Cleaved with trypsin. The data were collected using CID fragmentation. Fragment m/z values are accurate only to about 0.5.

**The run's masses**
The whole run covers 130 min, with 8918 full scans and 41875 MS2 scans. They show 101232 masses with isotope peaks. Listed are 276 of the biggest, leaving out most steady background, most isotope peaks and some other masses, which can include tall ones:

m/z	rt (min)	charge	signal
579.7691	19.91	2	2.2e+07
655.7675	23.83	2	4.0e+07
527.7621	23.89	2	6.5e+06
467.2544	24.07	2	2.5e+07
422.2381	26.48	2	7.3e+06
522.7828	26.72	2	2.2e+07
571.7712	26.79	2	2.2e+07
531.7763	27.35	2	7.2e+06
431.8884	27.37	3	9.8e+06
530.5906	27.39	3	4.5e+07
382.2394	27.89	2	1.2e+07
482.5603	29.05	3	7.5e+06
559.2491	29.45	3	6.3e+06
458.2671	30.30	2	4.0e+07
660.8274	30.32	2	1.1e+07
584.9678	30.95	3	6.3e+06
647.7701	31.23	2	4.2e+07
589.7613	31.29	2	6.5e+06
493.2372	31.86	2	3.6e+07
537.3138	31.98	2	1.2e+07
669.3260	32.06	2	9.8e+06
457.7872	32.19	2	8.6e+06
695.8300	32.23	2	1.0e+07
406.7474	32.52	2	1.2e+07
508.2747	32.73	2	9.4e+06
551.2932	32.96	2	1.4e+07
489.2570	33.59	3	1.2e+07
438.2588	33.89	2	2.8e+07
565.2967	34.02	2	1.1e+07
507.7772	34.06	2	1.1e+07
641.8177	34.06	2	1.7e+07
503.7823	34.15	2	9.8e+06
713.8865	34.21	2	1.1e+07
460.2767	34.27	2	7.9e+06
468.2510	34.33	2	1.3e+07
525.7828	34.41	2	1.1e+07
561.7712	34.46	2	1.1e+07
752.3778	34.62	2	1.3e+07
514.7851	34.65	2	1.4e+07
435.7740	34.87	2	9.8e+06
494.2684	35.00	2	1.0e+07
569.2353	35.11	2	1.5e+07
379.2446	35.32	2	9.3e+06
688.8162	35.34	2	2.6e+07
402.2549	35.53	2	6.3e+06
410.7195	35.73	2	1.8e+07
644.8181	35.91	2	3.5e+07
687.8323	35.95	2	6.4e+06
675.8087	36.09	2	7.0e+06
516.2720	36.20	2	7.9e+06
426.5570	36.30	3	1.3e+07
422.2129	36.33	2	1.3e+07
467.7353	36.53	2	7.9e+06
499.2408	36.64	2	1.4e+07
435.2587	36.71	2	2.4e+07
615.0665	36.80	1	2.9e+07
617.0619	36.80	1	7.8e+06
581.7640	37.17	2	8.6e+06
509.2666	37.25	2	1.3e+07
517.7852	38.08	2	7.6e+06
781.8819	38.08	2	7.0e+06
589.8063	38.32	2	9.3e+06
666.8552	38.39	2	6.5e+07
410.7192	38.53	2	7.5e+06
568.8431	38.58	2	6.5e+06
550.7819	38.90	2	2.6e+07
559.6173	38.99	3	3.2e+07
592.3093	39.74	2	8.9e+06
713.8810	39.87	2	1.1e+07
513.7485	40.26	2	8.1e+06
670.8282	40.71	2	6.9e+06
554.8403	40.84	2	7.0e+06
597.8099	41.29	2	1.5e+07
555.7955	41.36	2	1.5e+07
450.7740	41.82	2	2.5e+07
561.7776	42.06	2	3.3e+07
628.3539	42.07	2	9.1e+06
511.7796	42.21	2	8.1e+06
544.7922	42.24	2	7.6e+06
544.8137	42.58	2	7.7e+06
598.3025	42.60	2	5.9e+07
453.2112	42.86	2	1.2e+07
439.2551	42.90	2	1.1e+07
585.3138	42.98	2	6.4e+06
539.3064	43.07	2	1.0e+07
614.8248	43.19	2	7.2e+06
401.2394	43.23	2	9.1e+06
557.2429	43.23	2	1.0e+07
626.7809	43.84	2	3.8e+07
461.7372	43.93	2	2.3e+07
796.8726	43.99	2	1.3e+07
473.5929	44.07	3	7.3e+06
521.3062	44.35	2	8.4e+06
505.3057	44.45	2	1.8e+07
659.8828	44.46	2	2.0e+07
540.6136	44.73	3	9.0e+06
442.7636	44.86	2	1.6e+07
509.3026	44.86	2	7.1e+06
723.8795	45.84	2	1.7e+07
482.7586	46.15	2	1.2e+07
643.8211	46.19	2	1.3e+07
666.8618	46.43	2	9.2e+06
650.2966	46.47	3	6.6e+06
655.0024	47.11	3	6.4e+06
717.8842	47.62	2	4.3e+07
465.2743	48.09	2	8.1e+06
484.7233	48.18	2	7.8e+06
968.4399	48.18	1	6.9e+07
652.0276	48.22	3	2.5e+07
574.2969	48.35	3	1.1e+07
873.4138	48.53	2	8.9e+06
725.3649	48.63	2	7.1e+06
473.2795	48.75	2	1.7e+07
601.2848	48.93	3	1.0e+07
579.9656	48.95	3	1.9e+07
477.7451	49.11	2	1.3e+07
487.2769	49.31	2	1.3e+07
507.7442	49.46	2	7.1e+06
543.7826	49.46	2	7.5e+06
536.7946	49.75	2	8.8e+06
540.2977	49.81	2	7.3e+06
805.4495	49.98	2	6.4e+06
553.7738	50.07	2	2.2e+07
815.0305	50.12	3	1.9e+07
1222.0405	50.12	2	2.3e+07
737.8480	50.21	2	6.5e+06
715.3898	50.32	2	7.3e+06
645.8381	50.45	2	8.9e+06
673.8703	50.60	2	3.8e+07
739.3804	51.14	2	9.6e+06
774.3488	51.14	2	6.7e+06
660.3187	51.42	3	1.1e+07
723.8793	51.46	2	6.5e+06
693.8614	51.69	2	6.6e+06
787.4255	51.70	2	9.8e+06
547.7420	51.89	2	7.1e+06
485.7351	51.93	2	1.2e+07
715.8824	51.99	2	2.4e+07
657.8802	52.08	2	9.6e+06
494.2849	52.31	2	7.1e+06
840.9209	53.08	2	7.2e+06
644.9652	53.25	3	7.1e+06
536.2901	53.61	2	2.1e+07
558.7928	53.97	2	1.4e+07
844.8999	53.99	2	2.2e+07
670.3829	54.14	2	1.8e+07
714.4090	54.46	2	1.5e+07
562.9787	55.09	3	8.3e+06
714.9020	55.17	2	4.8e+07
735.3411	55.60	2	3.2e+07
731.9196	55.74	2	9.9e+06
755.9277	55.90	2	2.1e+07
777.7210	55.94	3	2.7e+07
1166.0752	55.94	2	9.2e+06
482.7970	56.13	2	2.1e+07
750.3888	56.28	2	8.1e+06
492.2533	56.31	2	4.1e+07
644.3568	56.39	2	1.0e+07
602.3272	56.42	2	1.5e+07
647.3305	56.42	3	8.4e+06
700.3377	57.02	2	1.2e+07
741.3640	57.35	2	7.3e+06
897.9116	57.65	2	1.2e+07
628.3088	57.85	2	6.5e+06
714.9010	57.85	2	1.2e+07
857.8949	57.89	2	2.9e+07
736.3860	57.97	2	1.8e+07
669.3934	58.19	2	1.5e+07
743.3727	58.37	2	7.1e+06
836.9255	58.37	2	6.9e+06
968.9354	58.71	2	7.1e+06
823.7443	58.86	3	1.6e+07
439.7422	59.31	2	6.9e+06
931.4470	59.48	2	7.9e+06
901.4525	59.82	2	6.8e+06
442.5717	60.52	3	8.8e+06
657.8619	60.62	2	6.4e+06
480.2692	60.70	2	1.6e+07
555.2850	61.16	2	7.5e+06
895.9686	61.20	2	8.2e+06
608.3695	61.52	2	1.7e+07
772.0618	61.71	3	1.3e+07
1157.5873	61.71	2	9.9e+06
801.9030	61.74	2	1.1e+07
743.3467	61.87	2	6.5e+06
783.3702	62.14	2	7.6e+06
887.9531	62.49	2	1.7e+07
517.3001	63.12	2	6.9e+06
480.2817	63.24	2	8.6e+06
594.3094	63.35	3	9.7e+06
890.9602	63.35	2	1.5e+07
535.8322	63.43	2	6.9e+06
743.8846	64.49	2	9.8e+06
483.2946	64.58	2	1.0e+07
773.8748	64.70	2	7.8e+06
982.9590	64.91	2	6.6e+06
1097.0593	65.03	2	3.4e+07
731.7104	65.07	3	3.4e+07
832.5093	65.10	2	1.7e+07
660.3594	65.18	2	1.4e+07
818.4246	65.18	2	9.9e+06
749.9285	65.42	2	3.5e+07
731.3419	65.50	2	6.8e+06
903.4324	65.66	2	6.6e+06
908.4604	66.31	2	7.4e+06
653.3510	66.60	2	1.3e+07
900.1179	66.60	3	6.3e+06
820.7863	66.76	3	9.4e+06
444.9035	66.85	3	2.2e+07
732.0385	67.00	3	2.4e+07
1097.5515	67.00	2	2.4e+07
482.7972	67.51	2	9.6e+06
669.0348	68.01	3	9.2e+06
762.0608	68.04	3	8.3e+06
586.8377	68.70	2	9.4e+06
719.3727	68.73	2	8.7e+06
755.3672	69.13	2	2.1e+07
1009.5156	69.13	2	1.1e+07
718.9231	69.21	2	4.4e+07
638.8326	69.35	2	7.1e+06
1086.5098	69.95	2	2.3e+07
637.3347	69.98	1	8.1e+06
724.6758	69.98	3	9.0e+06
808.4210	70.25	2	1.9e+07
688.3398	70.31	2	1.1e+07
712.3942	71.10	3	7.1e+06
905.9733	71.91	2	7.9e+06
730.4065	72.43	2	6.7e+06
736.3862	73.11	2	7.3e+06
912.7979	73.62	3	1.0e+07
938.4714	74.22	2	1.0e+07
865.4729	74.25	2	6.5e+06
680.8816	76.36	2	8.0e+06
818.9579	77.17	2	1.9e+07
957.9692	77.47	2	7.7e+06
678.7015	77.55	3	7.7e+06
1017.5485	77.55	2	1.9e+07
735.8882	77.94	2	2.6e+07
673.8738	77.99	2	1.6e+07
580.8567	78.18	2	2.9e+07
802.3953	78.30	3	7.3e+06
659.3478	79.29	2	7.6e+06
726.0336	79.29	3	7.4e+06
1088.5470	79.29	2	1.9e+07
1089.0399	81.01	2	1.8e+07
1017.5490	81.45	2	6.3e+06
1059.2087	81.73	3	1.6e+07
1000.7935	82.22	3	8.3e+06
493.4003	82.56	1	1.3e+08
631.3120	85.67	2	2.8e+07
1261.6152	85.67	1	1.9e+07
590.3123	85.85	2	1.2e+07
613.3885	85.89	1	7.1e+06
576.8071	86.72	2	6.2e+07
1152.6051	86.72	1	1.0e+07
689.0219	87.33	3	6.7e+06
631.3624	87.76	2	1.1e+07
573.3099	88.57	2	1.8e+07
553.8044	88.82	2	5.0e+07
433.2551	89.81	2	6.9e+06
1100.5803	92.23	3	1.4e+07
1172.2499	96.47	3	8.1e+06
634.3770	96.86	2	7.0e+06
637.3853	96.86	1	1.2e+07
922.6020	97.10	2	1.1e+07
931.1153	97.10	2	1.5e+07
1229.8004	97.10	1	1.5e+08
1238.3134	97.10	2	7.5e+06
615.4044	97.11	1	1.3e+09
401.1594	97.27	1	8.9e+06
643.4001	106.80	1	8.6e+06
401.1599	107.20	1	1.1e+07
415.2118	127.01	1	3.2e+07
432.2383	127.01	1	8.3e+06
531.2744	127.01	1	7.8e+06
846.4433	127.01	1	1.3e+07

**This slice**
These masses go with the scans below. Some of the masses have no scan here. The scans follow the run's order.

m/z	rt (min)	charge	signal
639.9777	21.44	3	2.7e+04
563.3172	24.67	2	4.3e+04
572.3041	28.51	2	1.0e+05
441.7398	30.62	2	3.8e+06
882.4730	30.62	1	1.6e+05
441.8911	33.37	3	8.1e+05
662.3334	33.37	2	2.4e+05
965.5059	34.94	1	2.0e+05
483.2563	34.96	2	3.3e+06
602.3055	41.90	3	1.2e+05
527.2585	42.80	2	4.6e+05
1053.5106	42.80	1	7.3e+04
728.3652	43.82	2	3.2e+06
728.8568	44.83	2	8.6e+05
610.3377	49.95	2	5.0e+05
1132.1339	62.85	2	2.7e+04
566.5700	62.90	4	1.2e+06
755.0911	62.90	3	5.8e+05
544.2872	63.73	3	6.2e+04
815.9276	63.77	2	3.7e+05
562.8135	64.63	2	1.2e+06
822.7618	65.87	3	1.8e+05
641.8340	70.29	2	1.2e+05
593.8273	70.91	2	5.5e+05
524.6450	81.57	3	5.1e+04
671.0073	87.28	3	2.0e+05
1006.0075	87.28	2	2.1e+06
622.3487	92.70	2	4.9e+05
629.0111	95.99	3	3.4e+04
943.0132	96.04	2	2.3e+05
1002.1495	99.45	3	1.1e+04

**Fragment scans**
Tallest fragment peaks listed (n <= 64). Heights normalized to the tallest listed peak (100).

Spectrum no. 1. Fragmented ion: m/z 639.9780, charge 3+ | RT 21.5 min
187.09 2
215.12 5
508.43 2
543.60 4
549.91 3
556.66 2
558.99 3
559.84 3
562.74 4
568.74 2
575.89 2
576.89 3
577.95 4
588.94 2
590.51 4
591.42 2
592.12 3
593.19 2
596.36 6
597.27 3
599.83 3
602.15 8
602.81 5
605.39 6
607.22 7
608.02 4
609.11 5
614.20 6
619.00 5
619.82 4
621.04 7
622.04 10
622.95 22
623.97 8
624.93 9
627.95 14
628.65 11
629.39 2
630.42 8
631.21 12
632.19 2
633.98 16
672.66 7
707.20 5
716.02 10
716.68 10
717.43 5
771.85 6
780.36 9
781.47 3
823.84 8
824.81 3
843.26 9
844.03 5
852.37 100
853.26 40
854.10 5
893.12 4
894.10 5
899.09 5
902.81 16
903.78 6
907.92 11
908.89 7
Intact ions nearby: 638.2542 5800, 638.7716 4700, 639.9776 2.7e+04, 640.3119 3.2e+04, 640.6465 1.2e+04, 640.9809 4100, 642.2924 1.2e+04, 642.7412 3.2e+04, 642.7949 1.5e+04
What each peak is: 716.68 = y13++, 780.36 = y14++, 823.84 = y15++, 852.37 = y16++, 902.81 = y17++, 215.12 = b2, 633.98 = prec-H2O+++
Proposed sequence: LTGSQSVQSHSVESDQTK [confident, 99%]

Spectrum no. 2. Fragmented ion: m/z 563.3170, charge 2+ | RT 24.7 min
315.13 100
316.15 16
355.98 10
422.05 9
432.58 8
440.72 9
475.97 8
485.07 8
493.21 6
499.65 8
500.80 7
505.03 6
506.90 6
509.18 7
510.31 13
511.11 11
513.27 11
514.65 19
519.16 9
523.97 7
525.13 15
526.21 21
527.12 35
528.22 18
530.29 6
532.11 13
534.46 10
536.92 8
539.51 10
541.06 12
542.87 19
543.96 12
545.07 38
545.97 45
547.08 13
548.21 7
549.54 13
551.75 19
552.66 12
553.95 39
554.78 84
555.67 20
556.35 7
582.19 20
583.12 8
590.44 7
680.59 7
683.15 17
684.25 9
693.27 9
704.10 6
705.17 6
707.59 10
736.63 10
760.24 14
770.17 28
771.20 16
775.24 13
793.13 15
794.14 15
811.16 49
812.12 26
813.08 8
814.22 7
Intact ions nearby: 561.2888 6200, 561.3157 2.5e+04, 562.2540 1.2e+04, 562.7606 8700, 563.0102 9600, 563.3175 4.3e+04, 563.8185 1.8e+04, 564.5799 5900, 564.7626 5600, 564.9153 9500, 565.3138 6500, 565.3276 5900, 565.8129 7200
What each peak is: 315.13 = y3, 525.13 = y5, 582.19 = y6, 683.15 = y7, 770.17 = y8, 355.98 = b4, 811.16 = b9, 793.13 = b9-H2O, 553.95 = prec-H2O++, 684.25 = y7 iso1, 771.20 = y8 iso1, 812.12 = b9 iso1
Proposed sequence: VGAQSTGPIPAK [confident, 99%]

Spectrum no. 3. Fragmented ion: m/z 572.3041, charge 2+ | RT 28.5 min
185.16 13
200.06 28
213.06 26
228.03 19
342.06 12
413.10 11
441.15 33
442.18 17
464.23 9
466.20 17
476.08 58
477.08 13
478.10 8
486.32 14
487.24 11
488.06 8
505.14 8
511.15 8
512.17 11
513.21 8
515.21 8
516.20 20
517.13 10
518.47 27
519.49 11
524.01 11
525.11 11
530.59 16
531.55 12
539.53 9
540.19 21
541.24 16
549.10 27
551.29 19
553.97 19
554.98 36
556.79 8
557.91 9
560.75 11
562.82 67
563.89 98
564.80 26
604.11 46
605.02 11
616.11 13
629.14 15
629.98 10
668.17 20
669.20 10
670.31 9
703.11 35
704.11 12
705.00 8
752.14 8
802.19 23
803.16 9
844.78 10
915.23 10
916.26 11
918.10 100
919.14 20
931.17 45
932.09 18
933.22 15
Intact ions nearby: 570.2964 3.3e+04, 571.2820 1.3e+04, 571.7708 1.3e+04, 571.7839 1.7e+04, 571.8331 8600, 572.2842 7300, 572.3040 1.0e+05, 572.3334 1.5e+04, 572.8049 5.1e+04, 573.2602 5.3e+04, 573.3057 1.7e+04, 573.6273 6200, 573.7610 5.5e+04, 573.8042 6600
What each peak is: 476.08 = y4, 604.11 = y5, 703.11 = y6, 802.19 = y7, 931.17 = y8, 466.20 = y8++, 213.06 = b2, 342.06 = b3, 441.15 = b4, 540.19 = b5, 668.17 = b6, 413.10 = a4, 562.82 = prec-H2O++, 477.08 = y4 iso1, 605.02 = y5 iso1, 669.20 = b6 iso1, 704.11 = y6 iso1, 803.16 = y7 iso1, 932.09 = y8 iso1
Proposed sequence: IVEVVQGEDR [confident, 99%]

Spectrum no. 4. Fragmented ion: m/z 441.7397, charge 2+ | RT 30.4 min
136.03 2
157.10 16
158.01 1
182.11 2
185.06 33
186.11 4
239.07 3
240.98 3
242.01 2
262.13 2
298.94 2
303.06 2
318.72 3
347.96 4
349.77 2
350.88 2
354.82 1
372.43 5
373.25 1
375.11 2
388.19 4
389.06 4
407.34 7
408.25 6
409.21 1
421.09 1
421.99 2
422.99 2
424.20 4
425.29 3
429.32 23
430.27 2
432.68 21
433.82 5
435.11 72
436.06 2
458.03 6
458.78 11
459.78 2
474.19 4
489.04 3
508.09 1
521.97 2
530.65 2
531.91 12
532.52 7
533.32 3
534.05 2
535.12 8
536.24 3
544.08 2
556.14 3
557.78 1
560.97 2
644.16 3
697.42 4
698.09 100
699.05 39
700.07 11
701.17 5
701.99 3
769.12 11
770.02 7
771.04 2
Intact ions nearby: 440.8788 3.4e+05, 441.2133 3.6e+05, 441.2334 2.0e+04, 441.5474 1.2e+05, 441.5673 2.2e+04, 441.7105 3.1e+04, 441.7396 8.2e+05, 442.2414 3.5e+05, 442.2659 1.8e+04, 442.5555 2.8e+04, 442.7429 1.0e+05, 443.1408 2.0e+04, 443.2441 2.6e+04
What each peak is: 182.11 = y1, 239.07 = y2, 535.12 = y5, 698.09 = y6, 769.12 = y7, 185.06 = b2, 347.96 = b3, 644.16 = b6, 458.03 = b4-H2O, 556.14 = b5-NH3, 157.10 = a2, 432.68 = prec-H2O++, 536.24 = y5 iso1, 699.05 = y6 iso1, 770.02 = y7 iso1
Proposed sequence: IAYKPAGY [confident, 98%]

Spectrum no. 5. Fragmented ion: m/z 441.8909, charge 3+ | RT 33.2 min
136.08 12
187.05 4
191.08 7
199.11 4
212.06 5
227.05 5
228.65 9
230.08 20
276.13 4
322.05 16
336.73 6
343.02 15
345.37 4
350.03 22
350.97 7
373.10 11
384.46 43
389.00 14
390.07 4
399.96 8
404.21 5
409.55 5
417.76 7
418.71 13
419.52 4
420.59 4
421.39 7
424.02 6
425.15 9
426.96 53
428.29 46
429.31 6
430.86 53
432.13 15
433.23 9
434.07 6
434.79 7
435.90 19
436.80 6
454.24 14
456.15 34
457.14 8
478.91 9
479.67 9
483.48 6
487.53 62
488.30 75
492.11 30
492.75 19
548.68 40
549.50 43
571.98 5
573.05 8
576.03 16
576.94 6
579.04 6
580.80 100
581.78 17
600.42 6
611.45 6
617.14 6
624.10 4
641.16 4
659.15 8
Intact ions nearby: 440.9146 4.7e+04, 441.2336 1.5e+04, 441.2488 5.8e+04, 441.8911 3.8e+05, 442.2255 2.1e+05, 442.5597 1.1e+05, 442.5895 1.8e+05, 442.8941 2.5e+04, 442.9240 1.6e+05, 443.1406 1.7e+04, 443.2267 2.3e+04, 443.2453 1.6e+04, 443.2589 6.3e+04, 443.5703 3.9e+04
What each peak is: 276.13 = y2, 389.00 = y3, 488.30 = y4, 617.14 = y5, 373.10 = y6++, 430.86 = y7++, 487.53 = y8++, 580.80 = y9++, 350.03 = b2, 579.04 = b4, 418.71 = b6++, 322.05 = a2, 435.90 = prec-H2O+++, 136.08 = Y immonium, 350.97 = b2 iso1, 390.07 = y3 iso1
Proposed sequence: YWNDKEVLEK [confident, 99%]

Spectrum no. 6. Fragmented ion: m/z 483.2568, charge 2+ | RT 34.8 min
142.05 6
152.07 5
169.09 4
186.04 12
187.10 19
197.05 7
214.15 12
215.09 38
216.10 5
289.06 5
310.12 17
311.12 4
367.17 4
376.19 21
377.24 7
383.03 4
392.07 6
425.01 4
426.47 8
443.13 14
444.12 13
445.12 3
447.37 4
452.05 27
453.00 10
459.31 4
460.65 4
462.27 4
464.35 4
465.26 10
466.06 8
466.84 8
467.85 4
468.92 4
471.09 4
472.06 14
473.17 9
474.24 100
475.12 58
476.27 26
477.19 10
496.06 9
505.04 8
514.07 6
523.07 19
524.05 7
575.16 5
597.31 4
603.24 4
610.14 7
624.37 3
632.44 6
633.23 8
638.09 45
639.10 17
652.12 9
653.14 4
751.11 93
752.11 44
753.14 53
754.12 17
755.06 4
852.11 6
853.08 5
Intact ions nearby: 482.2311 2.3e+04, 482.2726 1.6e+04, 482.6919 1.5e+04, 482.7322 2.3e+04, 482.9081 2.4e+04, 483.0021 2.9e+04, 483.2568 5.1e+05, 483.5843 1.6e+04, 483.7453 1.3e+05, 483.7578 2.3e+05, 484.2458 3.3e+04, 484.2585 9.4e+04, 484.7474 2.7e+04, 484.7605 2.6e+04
What each peak is: 289.06 = y2, 452.05 = y3, 523.07 = y4, 638.09 = y5, 751.11 = y6, 376.19 = y6++, 215.09 = b2, 443.13 = b4, 514.07 = b5, 505.04 = y4-H2O, 197.05 = b2-H2O, 310.12 = b3-H2O, 425.01 = b4-H2O, 496.06 = b5-H2O, 187.10 = a2, 474.24 = prec-H2O++, 453.00 = y3 iso1, 524.05 = y4 iso1, 639.10 = y5 iso1, 752.11 = y6 iso1
Proposed sequence: LTLDAYNR [confident, 99%]

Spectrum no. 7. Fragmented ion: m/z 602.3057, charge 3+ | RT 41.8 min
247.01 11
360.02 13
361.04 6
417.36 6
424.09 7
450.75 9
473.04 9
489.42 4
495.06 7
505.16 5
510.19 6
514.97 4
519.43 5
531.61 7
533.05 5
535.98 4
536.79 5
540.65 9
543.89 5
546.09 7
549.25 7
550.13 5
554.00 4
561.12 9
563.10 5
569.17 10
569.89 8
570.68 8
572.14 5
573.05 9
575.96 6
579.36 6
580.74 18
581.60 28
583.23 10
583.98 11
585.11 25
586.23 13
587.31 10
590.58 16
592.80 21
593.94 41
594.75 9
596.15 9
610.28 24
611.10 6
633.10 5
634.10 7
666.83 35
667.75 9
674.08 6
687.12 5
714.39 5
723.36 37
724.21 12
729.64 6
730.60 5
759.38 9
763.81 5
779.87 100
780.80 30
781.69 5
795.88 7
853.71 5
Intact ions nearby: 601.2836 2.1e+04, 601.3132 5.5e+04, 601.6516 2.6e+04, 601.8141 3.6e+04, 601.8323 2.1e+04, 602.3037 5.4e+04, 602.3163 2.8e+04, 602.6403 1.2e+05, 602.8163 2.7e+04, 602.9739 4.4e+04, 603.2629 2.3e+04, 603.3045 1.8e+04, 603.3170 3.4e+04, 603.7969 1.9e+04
What each peak is: 633.10 = y5, 546.09 = y9++, 581.60 = y10++, 610.28 = y11++, 666.83 = y12++, 723.36 = y13++, 779.87 = y14++, 247.01 = b2, 360.02 = b3, 473.04 = b4, 505.16 = b10++, 596.15 = prec-H2O+++
Proposed sequence: VM[Oxidation]LLLGASHAYESQNR [confident, 99%]

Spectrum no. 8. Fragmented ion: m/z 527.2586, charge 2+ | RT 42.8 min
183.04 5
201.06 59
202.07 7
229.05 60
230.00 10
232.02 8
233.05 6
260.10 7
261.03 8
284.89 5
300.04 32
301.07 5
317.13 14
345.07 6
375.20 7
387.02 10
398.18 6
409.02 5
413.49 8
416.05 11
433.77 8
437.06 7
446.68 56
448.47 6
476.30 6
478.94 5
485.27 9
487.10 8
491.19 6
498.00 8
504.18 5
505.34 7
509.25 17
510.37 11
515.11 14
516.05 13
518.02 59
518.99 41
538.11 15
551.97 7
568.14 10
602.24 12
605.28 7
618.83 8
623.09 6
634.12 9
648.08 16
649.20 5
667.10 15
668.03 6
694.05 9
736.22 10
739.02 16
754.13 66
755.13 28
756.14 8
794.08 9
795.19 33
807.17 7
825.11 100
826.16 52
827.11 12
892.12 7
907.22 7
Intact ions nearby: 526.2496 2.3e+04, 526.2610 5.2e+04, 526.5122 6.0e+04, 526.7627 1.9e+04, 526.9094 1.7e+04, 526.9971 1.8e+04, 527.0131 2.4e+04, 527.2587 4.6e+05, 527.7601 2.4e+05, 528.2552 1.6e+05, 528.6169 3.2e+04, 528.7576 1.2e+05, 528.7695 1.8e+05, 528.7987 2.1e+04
What each peak is: 260.10 = y2, 375.20 = y3, 538.11 = y4, 667.10 = y5, 754.13 = y6, 825.11 = y7, 229.05 = b2, 300.04 = b3, 387.02 = b4, 794.08 = b7, 907.22 = b8, 736.22 = y6-H2O, 807.17 = y7-H2O, 498.00 = b5-H2O, 201.06 = a2, 518.02 = prec-H2O++, 668.03 = y5 iso1, 755.13 = y6 iso1, 826.16 = y7 iso1
Proposed sequence: DLASEYDIK [confident, 99%]

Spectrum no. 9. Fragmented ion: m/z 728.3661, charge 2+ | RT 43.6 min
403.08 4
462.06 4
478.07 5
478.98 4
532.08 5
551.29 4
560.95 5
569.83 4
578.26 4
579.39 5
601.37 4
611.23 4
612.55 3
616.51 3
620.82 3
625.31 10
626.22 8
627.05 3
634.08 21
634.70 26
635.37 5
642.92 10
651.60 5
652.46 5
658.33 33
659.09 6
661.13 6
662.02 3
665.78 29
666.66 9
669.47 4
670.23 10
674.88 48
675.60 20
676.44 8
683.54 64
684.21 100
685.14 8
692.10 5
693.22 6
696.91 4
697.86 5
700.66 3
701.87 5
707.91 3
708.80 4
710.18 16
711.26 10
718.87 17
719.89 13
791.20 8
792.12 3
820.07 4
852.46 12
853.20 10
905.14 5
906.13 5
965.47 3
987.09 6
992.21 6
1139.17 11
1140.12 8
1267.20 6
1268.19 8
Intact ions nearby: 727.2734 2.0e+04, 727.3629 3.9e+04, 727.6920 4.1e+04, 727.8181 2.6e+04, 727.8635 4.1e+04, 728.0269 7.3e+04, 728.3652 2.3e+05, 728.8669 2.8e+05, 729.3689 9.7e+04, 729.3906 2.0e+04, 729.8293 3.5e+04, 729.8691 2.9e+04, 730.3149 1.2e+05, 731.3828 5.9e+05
What each peak is: 403.08 = b3, 532.08 = b4, 791.20 = b7, 905.14 = b8, 992.21 = b9, 1139.17 = b10, 634.08 = b11++, 684.21 = b12++, 820.07 = y8-NH3, 674.88 = b12-H2O++, 692.10 = a6, 792.12 = b7 iso1, 1140.12 = b10 iso1
Proposed sequence: RFVESTANSFQVA [confident, 99%]

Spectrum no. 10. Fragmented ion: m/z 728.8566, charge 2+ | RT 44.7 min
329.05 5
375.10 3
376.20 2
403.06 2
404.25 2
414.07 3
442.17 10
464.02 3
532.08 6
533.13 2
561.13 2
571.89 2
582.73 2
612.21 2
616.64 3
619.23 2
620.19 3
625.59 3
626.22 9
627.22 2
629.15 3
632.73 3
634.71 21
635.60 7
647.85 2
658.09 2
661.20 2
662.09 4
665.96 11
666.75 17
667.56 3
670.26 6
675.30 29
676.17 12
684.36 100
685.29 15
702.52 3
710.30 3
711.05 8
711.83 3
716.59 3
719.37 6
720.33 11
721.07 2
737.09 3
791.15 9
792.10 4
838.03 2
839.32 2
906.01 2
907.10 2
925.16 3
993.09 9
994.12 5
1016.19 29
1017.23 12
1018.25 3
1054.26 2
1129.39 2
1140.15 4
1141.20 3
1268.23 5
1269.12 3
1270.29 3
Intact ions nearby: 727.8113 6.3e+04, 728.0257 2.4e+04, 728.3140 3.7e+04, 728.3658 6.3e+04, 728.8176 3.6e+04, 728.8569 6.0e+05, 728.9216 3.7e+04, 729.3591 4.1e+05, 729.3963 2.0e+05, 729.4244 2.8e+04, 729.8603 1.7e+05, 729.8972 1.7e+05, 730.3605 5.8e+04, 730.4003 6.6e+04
Compared with scan 9, this peptide measures about 0.98 Da heavier. Recurring here: scan 9's b3, b4, b7 and b12++.
What each peak is: 464.02 = y4, 665.96 = y6, 737.09 = y7, 838.03 = y8, 925.16 = y9, 403.06 = b3, 532.08 = b4, 619.23 = b5, 791.15 = b7, 906.01 = b8, 993.09 = b9, 1140.15 = b10, 1268.23 = b11, 634.71 = b11++, 684.36 = b12++, 675.30 = b12-H2O++, 375.10 = a3, 792.10 = b7 iso1, 994.12 = b9 iso1, 1141.20 = b10 iso1, 1269.12 = b11 iso1
Proposed sequence: RFVESTAN[Deamidated]SFQVA [confident, 98%]

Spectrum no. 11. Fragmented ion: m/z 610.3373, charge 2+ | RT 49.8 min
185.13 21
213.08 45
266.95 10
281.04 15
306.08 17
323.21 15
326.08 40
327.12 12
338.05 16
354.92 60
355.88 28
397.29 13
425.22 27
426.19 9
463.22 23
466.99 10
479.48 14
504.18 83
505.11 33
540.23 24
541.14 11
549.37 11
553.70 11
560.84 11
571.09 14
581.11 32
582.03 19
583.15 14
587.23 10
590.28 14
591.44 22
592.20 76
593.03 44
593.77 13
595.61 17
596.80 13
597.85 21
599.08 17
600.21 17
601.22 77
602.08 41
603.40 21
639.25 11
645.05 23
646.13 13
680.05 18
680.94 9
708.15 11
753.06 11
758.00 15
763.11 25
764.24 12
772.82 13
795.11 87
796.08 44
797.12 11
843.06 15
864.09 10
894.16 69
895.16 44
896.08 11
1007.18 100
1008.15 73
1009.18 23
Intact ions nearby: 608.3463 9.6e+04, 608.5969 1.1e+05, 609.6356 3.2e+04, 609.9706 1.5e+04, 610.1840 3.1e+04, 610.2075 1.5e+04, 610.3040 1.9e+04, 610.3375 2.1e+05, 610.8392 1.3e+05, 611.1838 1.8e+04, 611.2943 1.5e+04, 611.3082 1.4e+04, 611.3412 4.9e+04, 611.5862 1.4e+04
What each peak is: 338.05 = y2, 466.99 = y3, 581.11 = y4, 680.05 = y5, 795.11 = y6, 894.16 = y7, 1007.18 = y8, 504.18 = y8++, 553.70 = y9++, 213.08 = b2, 326.08 = b3, 425.22 = b4, 540.23 = b5, 639.25 = b6, 185.13 = a2, 601.22 = prec-H2O++, 426.19 = b4 iso1, 541.14 = b5 iso1, 680.94 = y5 iso1, 796.08 = y6 iso1, 895.16 = y7 iso1, 1008.15 = y8 iso1
Proposed sequence: IVIVDVNEYR [confident, 99%]

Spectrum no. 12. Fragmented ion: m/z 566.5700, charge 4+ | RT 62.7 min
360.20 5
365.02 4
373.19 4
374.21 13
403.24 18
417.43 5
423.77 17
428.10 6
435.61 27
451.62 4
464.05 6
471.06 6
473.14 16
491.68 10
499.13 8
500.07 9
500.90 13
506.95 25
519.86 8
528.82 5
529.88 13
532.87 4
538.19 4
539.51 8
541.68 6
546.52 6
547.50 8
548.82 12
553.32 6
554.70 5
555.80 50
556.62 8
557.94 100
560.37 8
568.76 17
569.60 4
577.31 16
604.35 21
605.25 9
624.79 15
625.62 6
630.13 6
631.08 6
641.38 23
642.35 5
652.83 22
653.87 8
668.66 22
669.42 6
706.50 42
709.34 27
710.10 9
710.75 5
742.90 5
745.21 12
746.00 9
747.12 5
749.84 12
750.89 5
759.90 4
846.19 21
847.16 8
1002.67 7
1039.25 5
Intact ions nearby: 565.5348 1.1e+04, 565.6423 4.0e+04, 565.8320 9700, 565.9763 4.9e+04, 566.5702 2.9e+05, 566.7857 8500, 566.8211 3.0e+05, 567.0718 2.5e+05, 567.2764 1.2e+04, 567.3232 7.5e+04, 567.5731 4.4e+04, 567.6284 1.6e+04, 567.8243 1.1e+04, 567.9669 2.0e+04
What each peak is: 630.13 = y5, 745.21 = y6, 846.19 = y7, 423.77 = y7++, 528.82 = y9++, 577.31 = y10++, 374.21 = b6++, 555.80 = b9++, 604.35 = b10++, 403.24 = b10+++, 652.83 = b11++, 435.61 = b11+++, 709.34 = b12++, 759.90 = b13++, 506.95 = b13+++, 668.66 = b17+++, 749.84 = y13-H2O++, 847.16 = y7 iso1
Proposed sequence: KKFETLSYLPPLTDEQLLK [confident, 99%]

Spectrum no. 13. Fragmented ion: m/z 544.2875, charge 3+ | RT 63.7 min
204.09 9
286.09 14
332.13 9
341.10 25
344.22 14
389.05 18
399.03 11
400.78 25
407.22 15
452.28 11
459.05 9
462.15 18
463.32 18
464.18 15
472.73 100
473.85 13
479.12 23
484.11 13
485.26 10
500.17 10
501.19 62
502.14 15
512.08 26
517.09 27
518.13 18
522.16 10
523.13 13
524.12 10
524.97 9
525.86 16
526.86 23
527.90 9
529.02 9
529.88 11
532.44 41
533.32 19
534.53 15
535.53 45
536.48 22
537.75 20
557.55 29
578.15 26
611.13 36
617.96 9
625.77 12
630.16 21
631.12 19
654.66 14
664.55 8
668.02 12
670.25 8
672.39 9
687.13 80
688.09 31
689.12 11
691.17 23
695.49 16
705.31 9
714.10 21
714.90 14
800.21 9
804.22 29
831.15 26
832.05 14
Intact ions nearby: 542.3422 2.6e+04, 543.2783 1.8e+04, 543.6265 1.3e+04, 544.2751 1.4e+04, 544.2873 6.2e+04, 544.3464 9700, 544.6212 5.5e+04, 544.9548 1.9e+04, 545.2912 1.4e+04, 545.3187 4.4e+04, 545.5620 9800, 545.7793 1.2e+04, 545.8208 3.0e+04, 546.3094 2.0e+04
What each peak is: 204.09 = y2, 389.05 = y4, 517.09 = y5, 630.16 = y6, 344.22 = y7++, 800.21 = y8, 400.78 = y8++, 831.15 = b7, 472.73 = b8++, 501.19 = b9++ or y10++, 687.13 = y7 or y13++, 832.05 = b7 iso1
Proposed sequence: QEMELSLIGLQNAGK [confident, 99%]

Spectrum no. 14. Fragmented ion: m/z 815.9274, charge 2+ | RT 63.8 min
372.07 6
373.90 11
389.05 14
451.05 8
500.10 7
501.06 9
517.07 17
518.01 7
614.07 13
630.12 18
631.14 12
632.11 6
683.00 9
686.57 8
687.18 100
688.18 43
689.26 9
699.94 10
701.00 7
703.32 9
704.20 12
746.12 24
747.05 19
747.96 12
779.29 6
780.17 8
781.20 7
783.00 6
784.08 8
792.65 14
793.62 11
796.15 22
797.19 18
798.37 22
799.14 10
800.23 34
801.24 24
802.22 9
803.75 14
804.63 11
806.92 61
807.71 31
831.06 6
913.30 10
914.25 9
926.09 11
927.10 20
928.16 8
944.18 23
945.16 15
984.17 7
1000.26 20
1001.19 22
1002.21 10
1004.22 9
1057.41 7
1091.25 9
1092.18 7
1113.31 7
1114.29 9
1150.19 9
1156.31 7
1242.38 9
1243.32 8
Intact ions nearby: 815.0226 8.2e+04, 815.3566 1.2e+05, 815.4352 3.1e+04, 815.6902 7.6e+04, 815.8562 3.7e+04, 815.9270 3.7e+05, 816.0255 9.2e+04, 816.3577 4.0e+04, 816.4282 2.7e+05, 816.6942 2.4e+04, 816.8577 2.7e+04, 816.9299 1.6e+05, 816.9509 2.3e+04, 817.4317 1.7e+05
Same neutral mass as scan 13, in a different charge state and at about the same time. Shared peaks include scan 13's b7, y4, y5, y6 and y8.
What each peak is: 389.05 = y4, 517.07 = y5, 630.12 = y6, 687.18 = y7, 800.23 = y8, 913.30 = y9, 1000.26 = y10, 518.01 = b4, 831.06 = b7, 944.18 = b8, 1001.19 = b9, 1114.29 = b10, 614.07 = b5-NH3, 984.17 = b9-NH3, 501.06 = b4-NH3 or y10++, 1242.38 = b11 or y12, 806.92 = prec-H2O++, 688.18 = y7 iso1, 945.16 = b8 iso1, 1002.21 = b9 iso1
Proposed sequence: QEMELSLIGLQNAGK [confident, 99%]

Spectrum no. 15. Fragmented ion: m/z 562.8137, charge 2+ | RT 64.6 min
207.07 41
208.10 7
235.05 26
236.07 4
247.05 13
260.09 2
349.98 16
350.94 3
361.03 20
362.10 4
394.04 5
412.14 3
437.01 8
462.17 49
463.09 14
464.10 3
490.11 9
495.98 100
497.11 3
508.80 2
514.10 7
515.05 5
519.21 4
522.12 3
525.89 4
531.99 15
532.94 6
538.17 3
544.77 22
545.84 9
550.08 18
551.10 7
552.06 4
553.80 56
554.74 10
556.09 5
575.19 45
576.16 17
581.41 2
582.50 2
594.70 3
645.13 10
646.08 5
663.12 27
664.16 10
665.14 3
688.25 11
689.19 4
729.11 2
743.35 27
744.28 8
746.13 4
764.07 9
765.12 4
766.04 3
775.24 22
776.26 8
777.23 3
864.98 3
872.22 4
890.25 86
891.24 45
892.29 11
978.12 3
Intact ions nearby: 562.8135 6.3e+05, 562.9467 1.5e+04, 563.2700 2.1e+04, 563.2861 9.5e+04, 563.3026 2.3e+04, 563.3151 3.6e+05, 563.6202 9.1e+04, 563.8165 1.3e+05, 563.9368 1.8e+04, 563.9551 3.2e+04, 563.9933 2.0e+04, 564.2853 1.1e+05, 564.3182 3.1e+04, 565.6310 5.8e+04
What each peak is: 260.09 = y2, 361.03 = y3, 462.17 = y4, 575.19 = y5, 688.25 = y6, 775.24 = y7, 890.25 = y8, 519.21 = y9++, 235.05 = b2, 349.98 = b3, 437.01 = b4, 550.08 = b5, 663.12 = b6, 764.07 = b7, 531.99 = b5-H2O, 645.13 = b6-H2O, 746.13 = b7-H2O, 207.07 = a2, 522.12 = a5, 553.80 = prec-H2O++, 350.94 = b3 iso1, 362.10 = y3 iso1, 463.09 = y4 iso1, 532.94 = b5-H2O iso1, 551.10 = b5 iso1, 576.16 = y5 iso1, 646.08 = b6-H2O iso1, 664.16 = b6 iso1, 689.19 = y6 iso1, 765.12 = b7 iso1, 776.26 = y7 iso1, 891.24 = y8 iso1
Proposed sequence: SFDSLLTTLK [confident, 99%]

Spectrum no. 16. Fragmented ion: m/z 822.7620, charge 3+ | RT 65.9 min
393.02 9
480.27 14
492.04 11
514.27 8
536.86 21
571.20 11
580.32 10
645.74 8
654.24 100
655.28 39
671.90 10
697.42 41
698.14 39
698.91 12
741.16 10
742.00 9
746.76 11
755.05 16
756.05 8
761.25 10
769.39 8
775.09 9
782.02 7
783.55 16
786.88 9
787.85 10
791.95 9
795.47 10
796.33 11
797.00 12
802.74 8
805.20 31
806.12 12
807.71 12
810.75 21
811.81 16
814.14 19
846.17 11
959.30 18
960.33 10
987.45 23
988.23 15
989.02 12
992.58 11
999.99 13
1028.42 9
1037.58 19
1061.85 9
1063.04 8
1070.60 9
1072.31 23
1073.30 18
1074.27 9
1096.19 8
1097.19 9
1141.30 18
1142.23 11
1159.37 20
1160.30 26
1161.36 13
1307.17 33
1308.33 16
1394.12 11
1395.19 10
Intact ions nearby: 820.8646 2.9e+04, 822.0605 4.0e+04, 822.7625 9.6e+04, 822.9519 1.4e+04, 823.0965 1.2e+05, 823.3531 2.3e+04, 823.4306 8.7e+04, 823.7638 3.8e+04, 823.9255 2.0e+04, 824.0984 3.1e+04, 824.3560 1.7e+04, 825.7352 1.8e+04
What each peak is: 393.02 = y3, 492.04 = y4, 1096.19 = y9, 1307.17 = y11, 654.24 = y11++, 697.42 = y12++, 810.75 = y14++, 1070.60 = y19++, 1141.30 = y21++, 761.25 = y21+++, 846.17 = b9, 959.30 = b10, 480.27 = b10++, 1072.31 = b11, 536.86 = b11++, 1159.37 = b12, 580.32 = b12++, 1037.58 = b20++, 1160.30 = b22++, 571.20 = b12-H2O++, 1028.42 = b20-H2O++, 960.33 = b10 iso1, 1073.30 = b11 iso1, 1308.33 = y11 iso1
Proposed sequence: IAAAPSHVVILSPNNFDEVVMDK [probable, 90%]

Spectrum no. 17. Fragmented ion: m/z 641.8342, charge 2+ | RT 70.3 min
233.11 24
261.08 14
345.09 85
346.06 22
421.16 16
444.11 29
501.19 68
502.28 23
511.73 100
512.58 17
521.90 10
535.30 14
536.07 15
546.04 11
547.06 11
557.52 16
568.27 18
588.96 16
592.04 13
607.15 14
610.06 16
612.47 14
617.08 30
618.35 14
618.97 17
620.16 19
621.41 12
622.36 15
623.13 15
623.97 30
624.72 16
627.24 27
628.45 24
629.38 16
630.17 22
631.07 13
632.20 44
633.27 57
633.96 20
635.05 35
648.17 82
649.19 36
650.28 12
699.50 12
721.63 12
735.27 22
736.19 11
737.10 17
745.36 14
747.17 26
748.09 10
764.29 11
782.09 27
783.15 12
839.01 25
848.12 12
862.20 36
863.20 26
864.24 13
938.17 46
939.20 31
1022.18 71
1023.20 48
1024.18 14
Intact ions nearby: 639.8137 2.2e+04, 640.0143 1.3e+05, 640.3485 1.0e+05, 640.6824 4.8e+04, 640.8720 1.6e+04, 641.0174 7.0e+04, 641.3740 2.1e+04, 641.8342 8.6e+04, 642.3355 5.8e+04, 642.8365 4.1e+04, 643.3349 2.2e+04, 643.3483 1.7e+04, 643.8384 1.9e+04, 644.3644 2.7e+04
What each peak is: 345.09 = y3, 444.11 = y4, 501.19 = y5, 648.17 = y6, 747.17 = y7, 862.20 = y8, 1022.18 = y9, 511.73 = y9++, 568.27 = y10++, 536.07 = b4, 635.05 = b5, 782.09 = b6, 938.17 = b8, 617.08 = b5-H2O, 502.28 = y5 iso1, 649.19 = y6 iso1, 748.09 = y7 iso1, 783.15 = b6 iso1, 939.20 = b8 iso1, 1023.20 = y9 iso1
Proposed sequence: FLC[Carbamidomethyl]DVFGVGLR [confident, 99%]

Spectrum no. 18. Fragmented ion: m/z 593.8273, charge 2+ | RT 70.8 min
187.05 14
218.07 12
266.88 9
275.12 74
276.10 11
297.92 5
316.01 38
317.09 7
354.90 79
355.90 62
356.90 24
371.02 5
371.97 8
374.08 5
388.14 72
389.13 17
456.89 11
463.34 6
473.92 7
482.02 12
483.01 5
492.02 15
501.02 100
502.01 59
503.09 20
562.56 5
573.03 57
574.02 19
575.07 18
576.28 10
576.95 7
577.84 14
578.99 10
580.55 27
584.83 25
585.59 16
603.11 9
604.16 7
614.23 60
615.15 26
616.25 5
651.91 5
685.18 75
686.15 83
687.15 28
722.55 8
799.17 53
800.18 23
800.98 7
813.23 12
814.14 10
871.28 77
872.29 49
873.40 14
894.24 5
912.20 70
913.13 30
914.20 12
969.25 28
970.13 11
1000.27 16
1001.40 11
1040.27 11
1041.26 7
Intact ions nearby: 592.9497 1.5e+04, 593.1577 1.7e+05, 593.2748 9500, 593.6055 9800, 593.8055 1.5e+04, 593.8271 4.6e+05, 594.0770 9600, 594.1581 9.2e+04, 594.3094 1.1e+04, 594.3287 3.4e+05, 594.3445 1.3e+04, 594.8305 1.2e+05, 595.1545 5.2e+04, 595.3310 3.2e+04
What each peak is: 218.07 = y2, 275.12 = y3, 388.14 = y4, 501.02 = y5, 614.23 = y6, 685.18 = y7, 871.28 = y8, 1000.27 = y9, 187.05 = b2, 316.01 = b3, 573.03 = b5, 686.15 = b6, 799.17 = b7, 912.20 = b8, 969.25 = b9, 1040.27 = b10, 371.02 = y4-NH3, 297.92 = b3-H2O, 894.24 = b8-H2O, 473.92 = a4, 584.83 = prec-H2O++, 389.13 = y4 iso1, 574.02 = b5 iso1, 615.15 = y6 iso1, 687.15 = b6 iso1, 800.18 = b7 iso1, 872.29 = y8 iso1, 913.13 = b8 iso1, 970.13 = b9 iso1, 1001.40 = y9 iso1, 1041.26 = b10 iso1
Proposed sequence: DAEWALLIGAK [confident, 99%]

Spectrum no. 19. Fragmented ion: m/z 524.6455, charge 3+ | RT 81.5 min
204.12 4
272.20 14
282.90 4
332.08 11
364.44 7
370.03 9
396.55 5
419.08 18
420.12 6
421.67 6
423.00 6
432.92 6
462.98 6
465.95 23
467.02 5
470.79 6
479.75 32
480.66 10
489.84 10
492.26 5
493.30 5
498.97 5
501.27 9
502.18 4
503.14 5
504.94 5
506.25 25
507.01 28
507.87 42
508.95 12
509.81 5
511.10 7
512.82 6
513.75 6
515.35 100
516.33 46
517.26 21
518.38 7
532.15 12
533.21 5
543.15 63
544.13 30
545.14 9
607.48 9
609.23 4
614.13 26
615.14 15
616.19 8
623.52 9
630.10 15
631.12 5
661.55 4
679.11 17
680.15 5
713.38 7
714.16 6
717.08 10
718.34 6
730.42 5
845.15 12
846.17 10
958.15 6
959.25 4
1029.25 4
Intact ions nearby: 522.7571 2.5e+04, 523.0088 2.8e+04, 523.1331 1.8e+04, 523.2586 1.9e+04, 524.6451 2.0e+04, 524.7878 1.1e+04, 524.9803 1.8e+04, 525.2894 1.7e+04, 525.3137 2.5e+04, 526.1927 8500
What each peak is: 543.15 = y4, 272.20 = y4++, 614.13 = y5, 845.15 = b7, 423.00 = b7++, 479.75 = b8++, 515.35 = b9++, 506.25 = b9-H2O++, 544.13 = y4 iso1
Proposed sequence: KLVFLDELAPWIK [probable, 90%]

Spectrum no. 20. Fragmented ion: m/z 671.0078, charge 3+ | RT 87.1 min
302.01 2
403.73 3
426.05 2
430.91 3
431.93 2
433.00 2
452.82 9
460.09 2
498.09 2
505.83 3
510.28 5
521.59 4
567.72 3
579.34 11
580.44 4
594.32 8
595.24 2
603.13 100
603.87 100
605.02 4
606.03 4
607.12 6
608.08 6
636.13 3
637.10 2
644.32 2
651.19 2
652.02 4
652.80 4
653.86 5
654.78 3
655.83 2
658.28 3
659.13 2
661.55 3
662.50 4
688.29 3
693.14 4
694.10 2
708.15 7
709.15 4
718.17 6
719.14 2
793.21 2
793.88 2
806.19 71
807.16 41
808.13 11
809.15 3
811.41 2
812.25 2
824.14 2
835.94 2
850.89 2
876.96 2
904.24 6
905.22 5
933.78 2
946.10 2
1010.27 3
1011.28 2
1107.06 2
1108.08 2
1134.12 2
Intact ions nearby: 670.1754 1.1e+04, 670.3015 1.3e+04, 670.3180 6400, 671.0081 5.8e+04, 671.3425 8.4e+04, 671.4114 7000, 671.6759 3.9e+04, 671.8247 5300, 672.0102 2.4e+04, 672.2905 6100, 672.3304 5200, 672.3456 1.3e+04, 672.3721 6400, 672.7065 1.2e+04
What each peak is: 460.09 = y4, 607.12 = y5, 708.15 = y6, 904.24 = y8, 452.82 = y8++, 510.28 = y9++, 567.72 = y10++, 688.29 = y13++, 636.13 = b5, 693.14 = b6, 806.19 = b7, 603.13 = y11++ or b11++, 694.10 = b6 iso1, 709.15 = y6 iso1
Proposed sequence: YFDPLGLADDPVTFAELK [confident, 99%]

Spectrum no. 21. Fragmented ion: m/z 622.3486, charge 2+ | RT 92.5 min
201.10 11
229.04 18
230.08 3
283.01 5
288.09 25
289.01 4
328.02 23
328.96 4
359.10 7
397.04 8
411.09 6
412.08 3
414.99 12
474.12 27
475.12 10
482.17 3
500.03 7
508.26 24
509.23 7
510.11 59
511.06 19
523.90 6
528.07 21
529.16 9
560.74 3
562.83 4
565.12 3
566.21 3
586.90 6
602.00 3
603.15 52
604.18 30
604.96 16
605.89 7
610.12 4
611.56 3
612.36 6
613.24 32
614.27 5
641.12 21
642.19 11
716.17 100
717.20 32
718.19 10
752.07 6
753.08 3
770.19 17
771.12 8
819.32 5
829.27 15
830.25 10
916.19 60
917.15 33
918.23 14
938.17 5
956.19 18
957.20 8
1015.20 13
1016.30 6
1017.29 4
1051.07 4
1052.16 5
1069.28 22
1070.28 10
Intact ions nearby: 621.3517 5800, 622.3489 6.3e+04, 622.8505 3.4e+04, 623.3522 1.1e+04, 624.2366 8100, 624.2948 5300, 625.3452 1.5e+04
What each peak is: 288.09 = y2, 359.10 = y3, 474.12 = y4, 603.15 = y5, 716.17 = y6, 829.27 = y7, 916.19 = y8, 1015.20 = y9, 508.26 = y9++, 229.04 = b2, 328.02 = b3, 414.99 = b4, 528.07 = b5, 641.12 = b6, 770.19 = b7, 956.19 = b9, 1069.28 = b10, 397.04 = b4-H2O, 510.11 = b5-H2O, 752.07 = b7-H2O, 938.17 = b9-H2O, 201.10 = a2, 613.24 = prec-H2O++, 475.12 = y4 iso1, 511.06 = b5-H2O iso1, 529.16 = b5 iso1, 642.19 = b6 iso1, 717.20 = y6 iso1, 753.08 = b7-H2O iso1, 771.12 = b7 iso1, 830.25 = y7 iso1, 917.15 = y8 iso1, 957.20 = b9 iso1, 1016.30 = y9 iso1, 1070.28 = b10 iso1
Proposed sequence: DLVSILEDAIR [confident, 99%]

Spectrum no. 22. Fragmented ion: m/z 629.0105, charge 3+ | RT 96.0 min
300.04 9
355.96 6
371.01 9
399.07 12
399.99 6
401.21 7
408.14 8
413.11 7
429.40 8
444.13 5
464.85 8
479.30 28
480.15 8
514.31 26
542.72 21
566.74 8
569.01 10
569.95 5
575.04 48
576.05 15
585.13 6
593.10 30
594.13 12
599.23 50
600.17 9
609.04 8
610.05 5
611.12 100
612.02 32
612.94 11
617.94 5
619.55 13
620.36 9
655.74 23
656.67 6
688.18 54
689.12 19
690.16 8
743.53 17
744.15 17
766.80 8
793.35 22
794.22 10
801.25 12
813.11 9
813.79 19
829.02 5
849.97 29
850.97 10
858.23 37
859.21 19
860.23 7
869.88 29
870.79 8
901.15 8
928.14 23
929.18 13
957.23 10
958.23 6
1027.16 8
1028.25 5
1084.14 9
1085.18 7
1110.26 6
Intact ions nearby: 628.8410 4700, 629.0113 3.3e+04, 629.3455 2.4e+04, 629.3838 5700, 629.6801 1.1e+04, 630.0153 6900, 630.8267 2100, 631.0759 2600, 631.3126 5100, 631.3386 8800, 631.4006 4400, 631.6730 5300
What each peak is: 575.04 = y5, 688.18 = y6, 801.25 = y7, 401.21 = y7++, 858.23 = y8, 957.23 = y9, 479.30 = y9++, 585.13 = y11++, 744.15 = y14++, 793.35 = y15++, 849.97 = y16++, 300.04 = b3, 399.07 = b4, 928.14 = b9, 514.31 = b10++, 542.72 = b11++, 599.23 = b12++, 655.74 = b13++, 813.79 = b16++, 869.88 = b17++, 371.01 = a4, 576.05 = y5 iso1, 689.12 = y6 iso1, 859.21 = y8 iso1, 929.18 = b9 iso1, 958.23 = y9 iso1
Proposed sequence: GELVSDDLVVGIIDEALK [confident, 99%]

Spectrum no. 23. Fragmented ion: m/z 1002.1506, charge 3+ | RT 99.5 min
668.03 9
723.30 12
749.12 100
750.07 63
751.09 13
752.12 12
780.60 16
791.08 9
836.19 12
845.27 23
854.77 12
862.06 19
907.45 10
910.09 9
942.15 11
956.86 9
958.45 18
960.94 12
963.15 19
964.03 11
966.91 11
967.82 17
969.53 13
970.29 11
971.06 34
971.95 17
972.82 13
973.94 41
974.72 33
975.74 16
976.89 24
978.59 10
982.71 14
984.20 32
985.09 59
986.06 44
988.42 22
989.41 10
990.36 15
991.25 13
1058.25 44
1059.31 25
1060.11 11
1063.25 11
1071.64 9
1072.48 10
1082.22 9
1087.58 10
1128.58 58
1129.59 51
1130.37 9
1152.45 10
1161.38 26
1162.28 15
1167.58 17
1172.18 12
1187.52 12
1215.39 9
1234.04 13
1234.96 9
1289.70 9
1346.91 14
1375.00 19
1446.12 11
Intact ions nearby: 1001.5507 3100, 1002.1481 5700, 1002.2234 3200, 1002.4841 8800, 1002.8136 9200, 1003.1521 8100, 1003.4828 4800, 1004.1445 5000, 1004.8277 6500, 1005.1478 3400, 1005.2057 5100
What each peak is: 749.12 = y6, 862.06 = y7, 1058.25 = y9, 1187.52 = y10, 791.08 = b7, 723.30 = b13++, 973.94 = b17++, 1128.58 = b20++, 845.27 = b15++ or y7-NH3, 750.07 = y6 iso1, 1059.31 = y9 iso1
Proposed sequence: TLC[Carbamidomethyl]EDGDPMDVLVLMQEPVIPGC[Carbamidomethyl]FLR [probable, 90%]

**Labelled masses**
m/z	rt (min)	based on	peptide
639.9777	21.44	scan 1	LTGSQSVQSHSVESDQTK
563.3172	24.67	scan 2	VGAQSTGPIPAK
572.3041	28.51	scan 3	IVEVVQGEDR
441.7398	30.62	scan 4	IAYKPAGY
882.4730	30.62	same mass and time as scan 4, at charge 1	IAYKPAGY
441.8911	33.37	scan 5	YWNDKEVLEK
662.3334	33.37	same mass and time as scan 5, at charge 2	YWNDKEVLEK
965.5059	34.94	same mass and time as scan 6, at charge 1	LTLDAYNR
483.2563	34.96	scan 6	LTLDAYNR
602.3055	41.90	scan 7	VM[Oxidation]LLLGASHAYESQNR
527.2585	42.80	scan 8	DLASEYDIK
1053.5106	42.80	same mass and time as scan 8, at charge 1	DLASEYDIK
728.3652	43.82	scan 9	RFVESTANSFQVA
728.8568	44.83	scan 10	RFVESTAN[Deamidated]SFQVA
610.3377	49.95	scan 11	IVIVDVNEYR
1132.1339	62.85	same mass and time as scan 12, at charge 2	KKFETLSYLPPLTDEQLLK
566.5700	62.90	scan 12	KKFETLSYLPPLTDEQLLK
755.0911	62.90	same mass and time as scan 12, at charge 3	KKFETLSYLPPLTDEQLLK
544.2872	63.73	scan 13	QEMELSLIGLQNAGK
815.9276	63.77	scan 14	QEMELSLIGLQNAGK
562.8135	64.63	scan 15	SFDSLLTTLK
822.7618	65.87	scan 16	IAAAPSHVVILSPNNFDEVVMDK
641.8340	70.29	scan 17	FLC[Carbamidomethyl]DVFGVGLR
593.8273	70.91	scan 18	DAEWALLIGAK
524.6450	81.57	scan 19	KLVFLDELAPWIK
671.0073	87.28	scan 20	YFDPLGLADDPVTFAELK
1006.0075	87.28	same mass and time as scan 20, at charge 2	YFDPLGLADDPVTFAELK
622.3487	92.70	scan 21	DLVSILEDAIR
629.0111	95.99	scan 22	GELVSDDLVVGIIDEALK
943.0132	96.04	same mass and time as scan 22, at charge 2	GELVSDDLVVGIIDEALK
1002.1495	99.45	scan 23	TLC[Carbamidomethyl]EDGDPMDVLVLMQEPVIPGC[Carbamidomethyl]FLR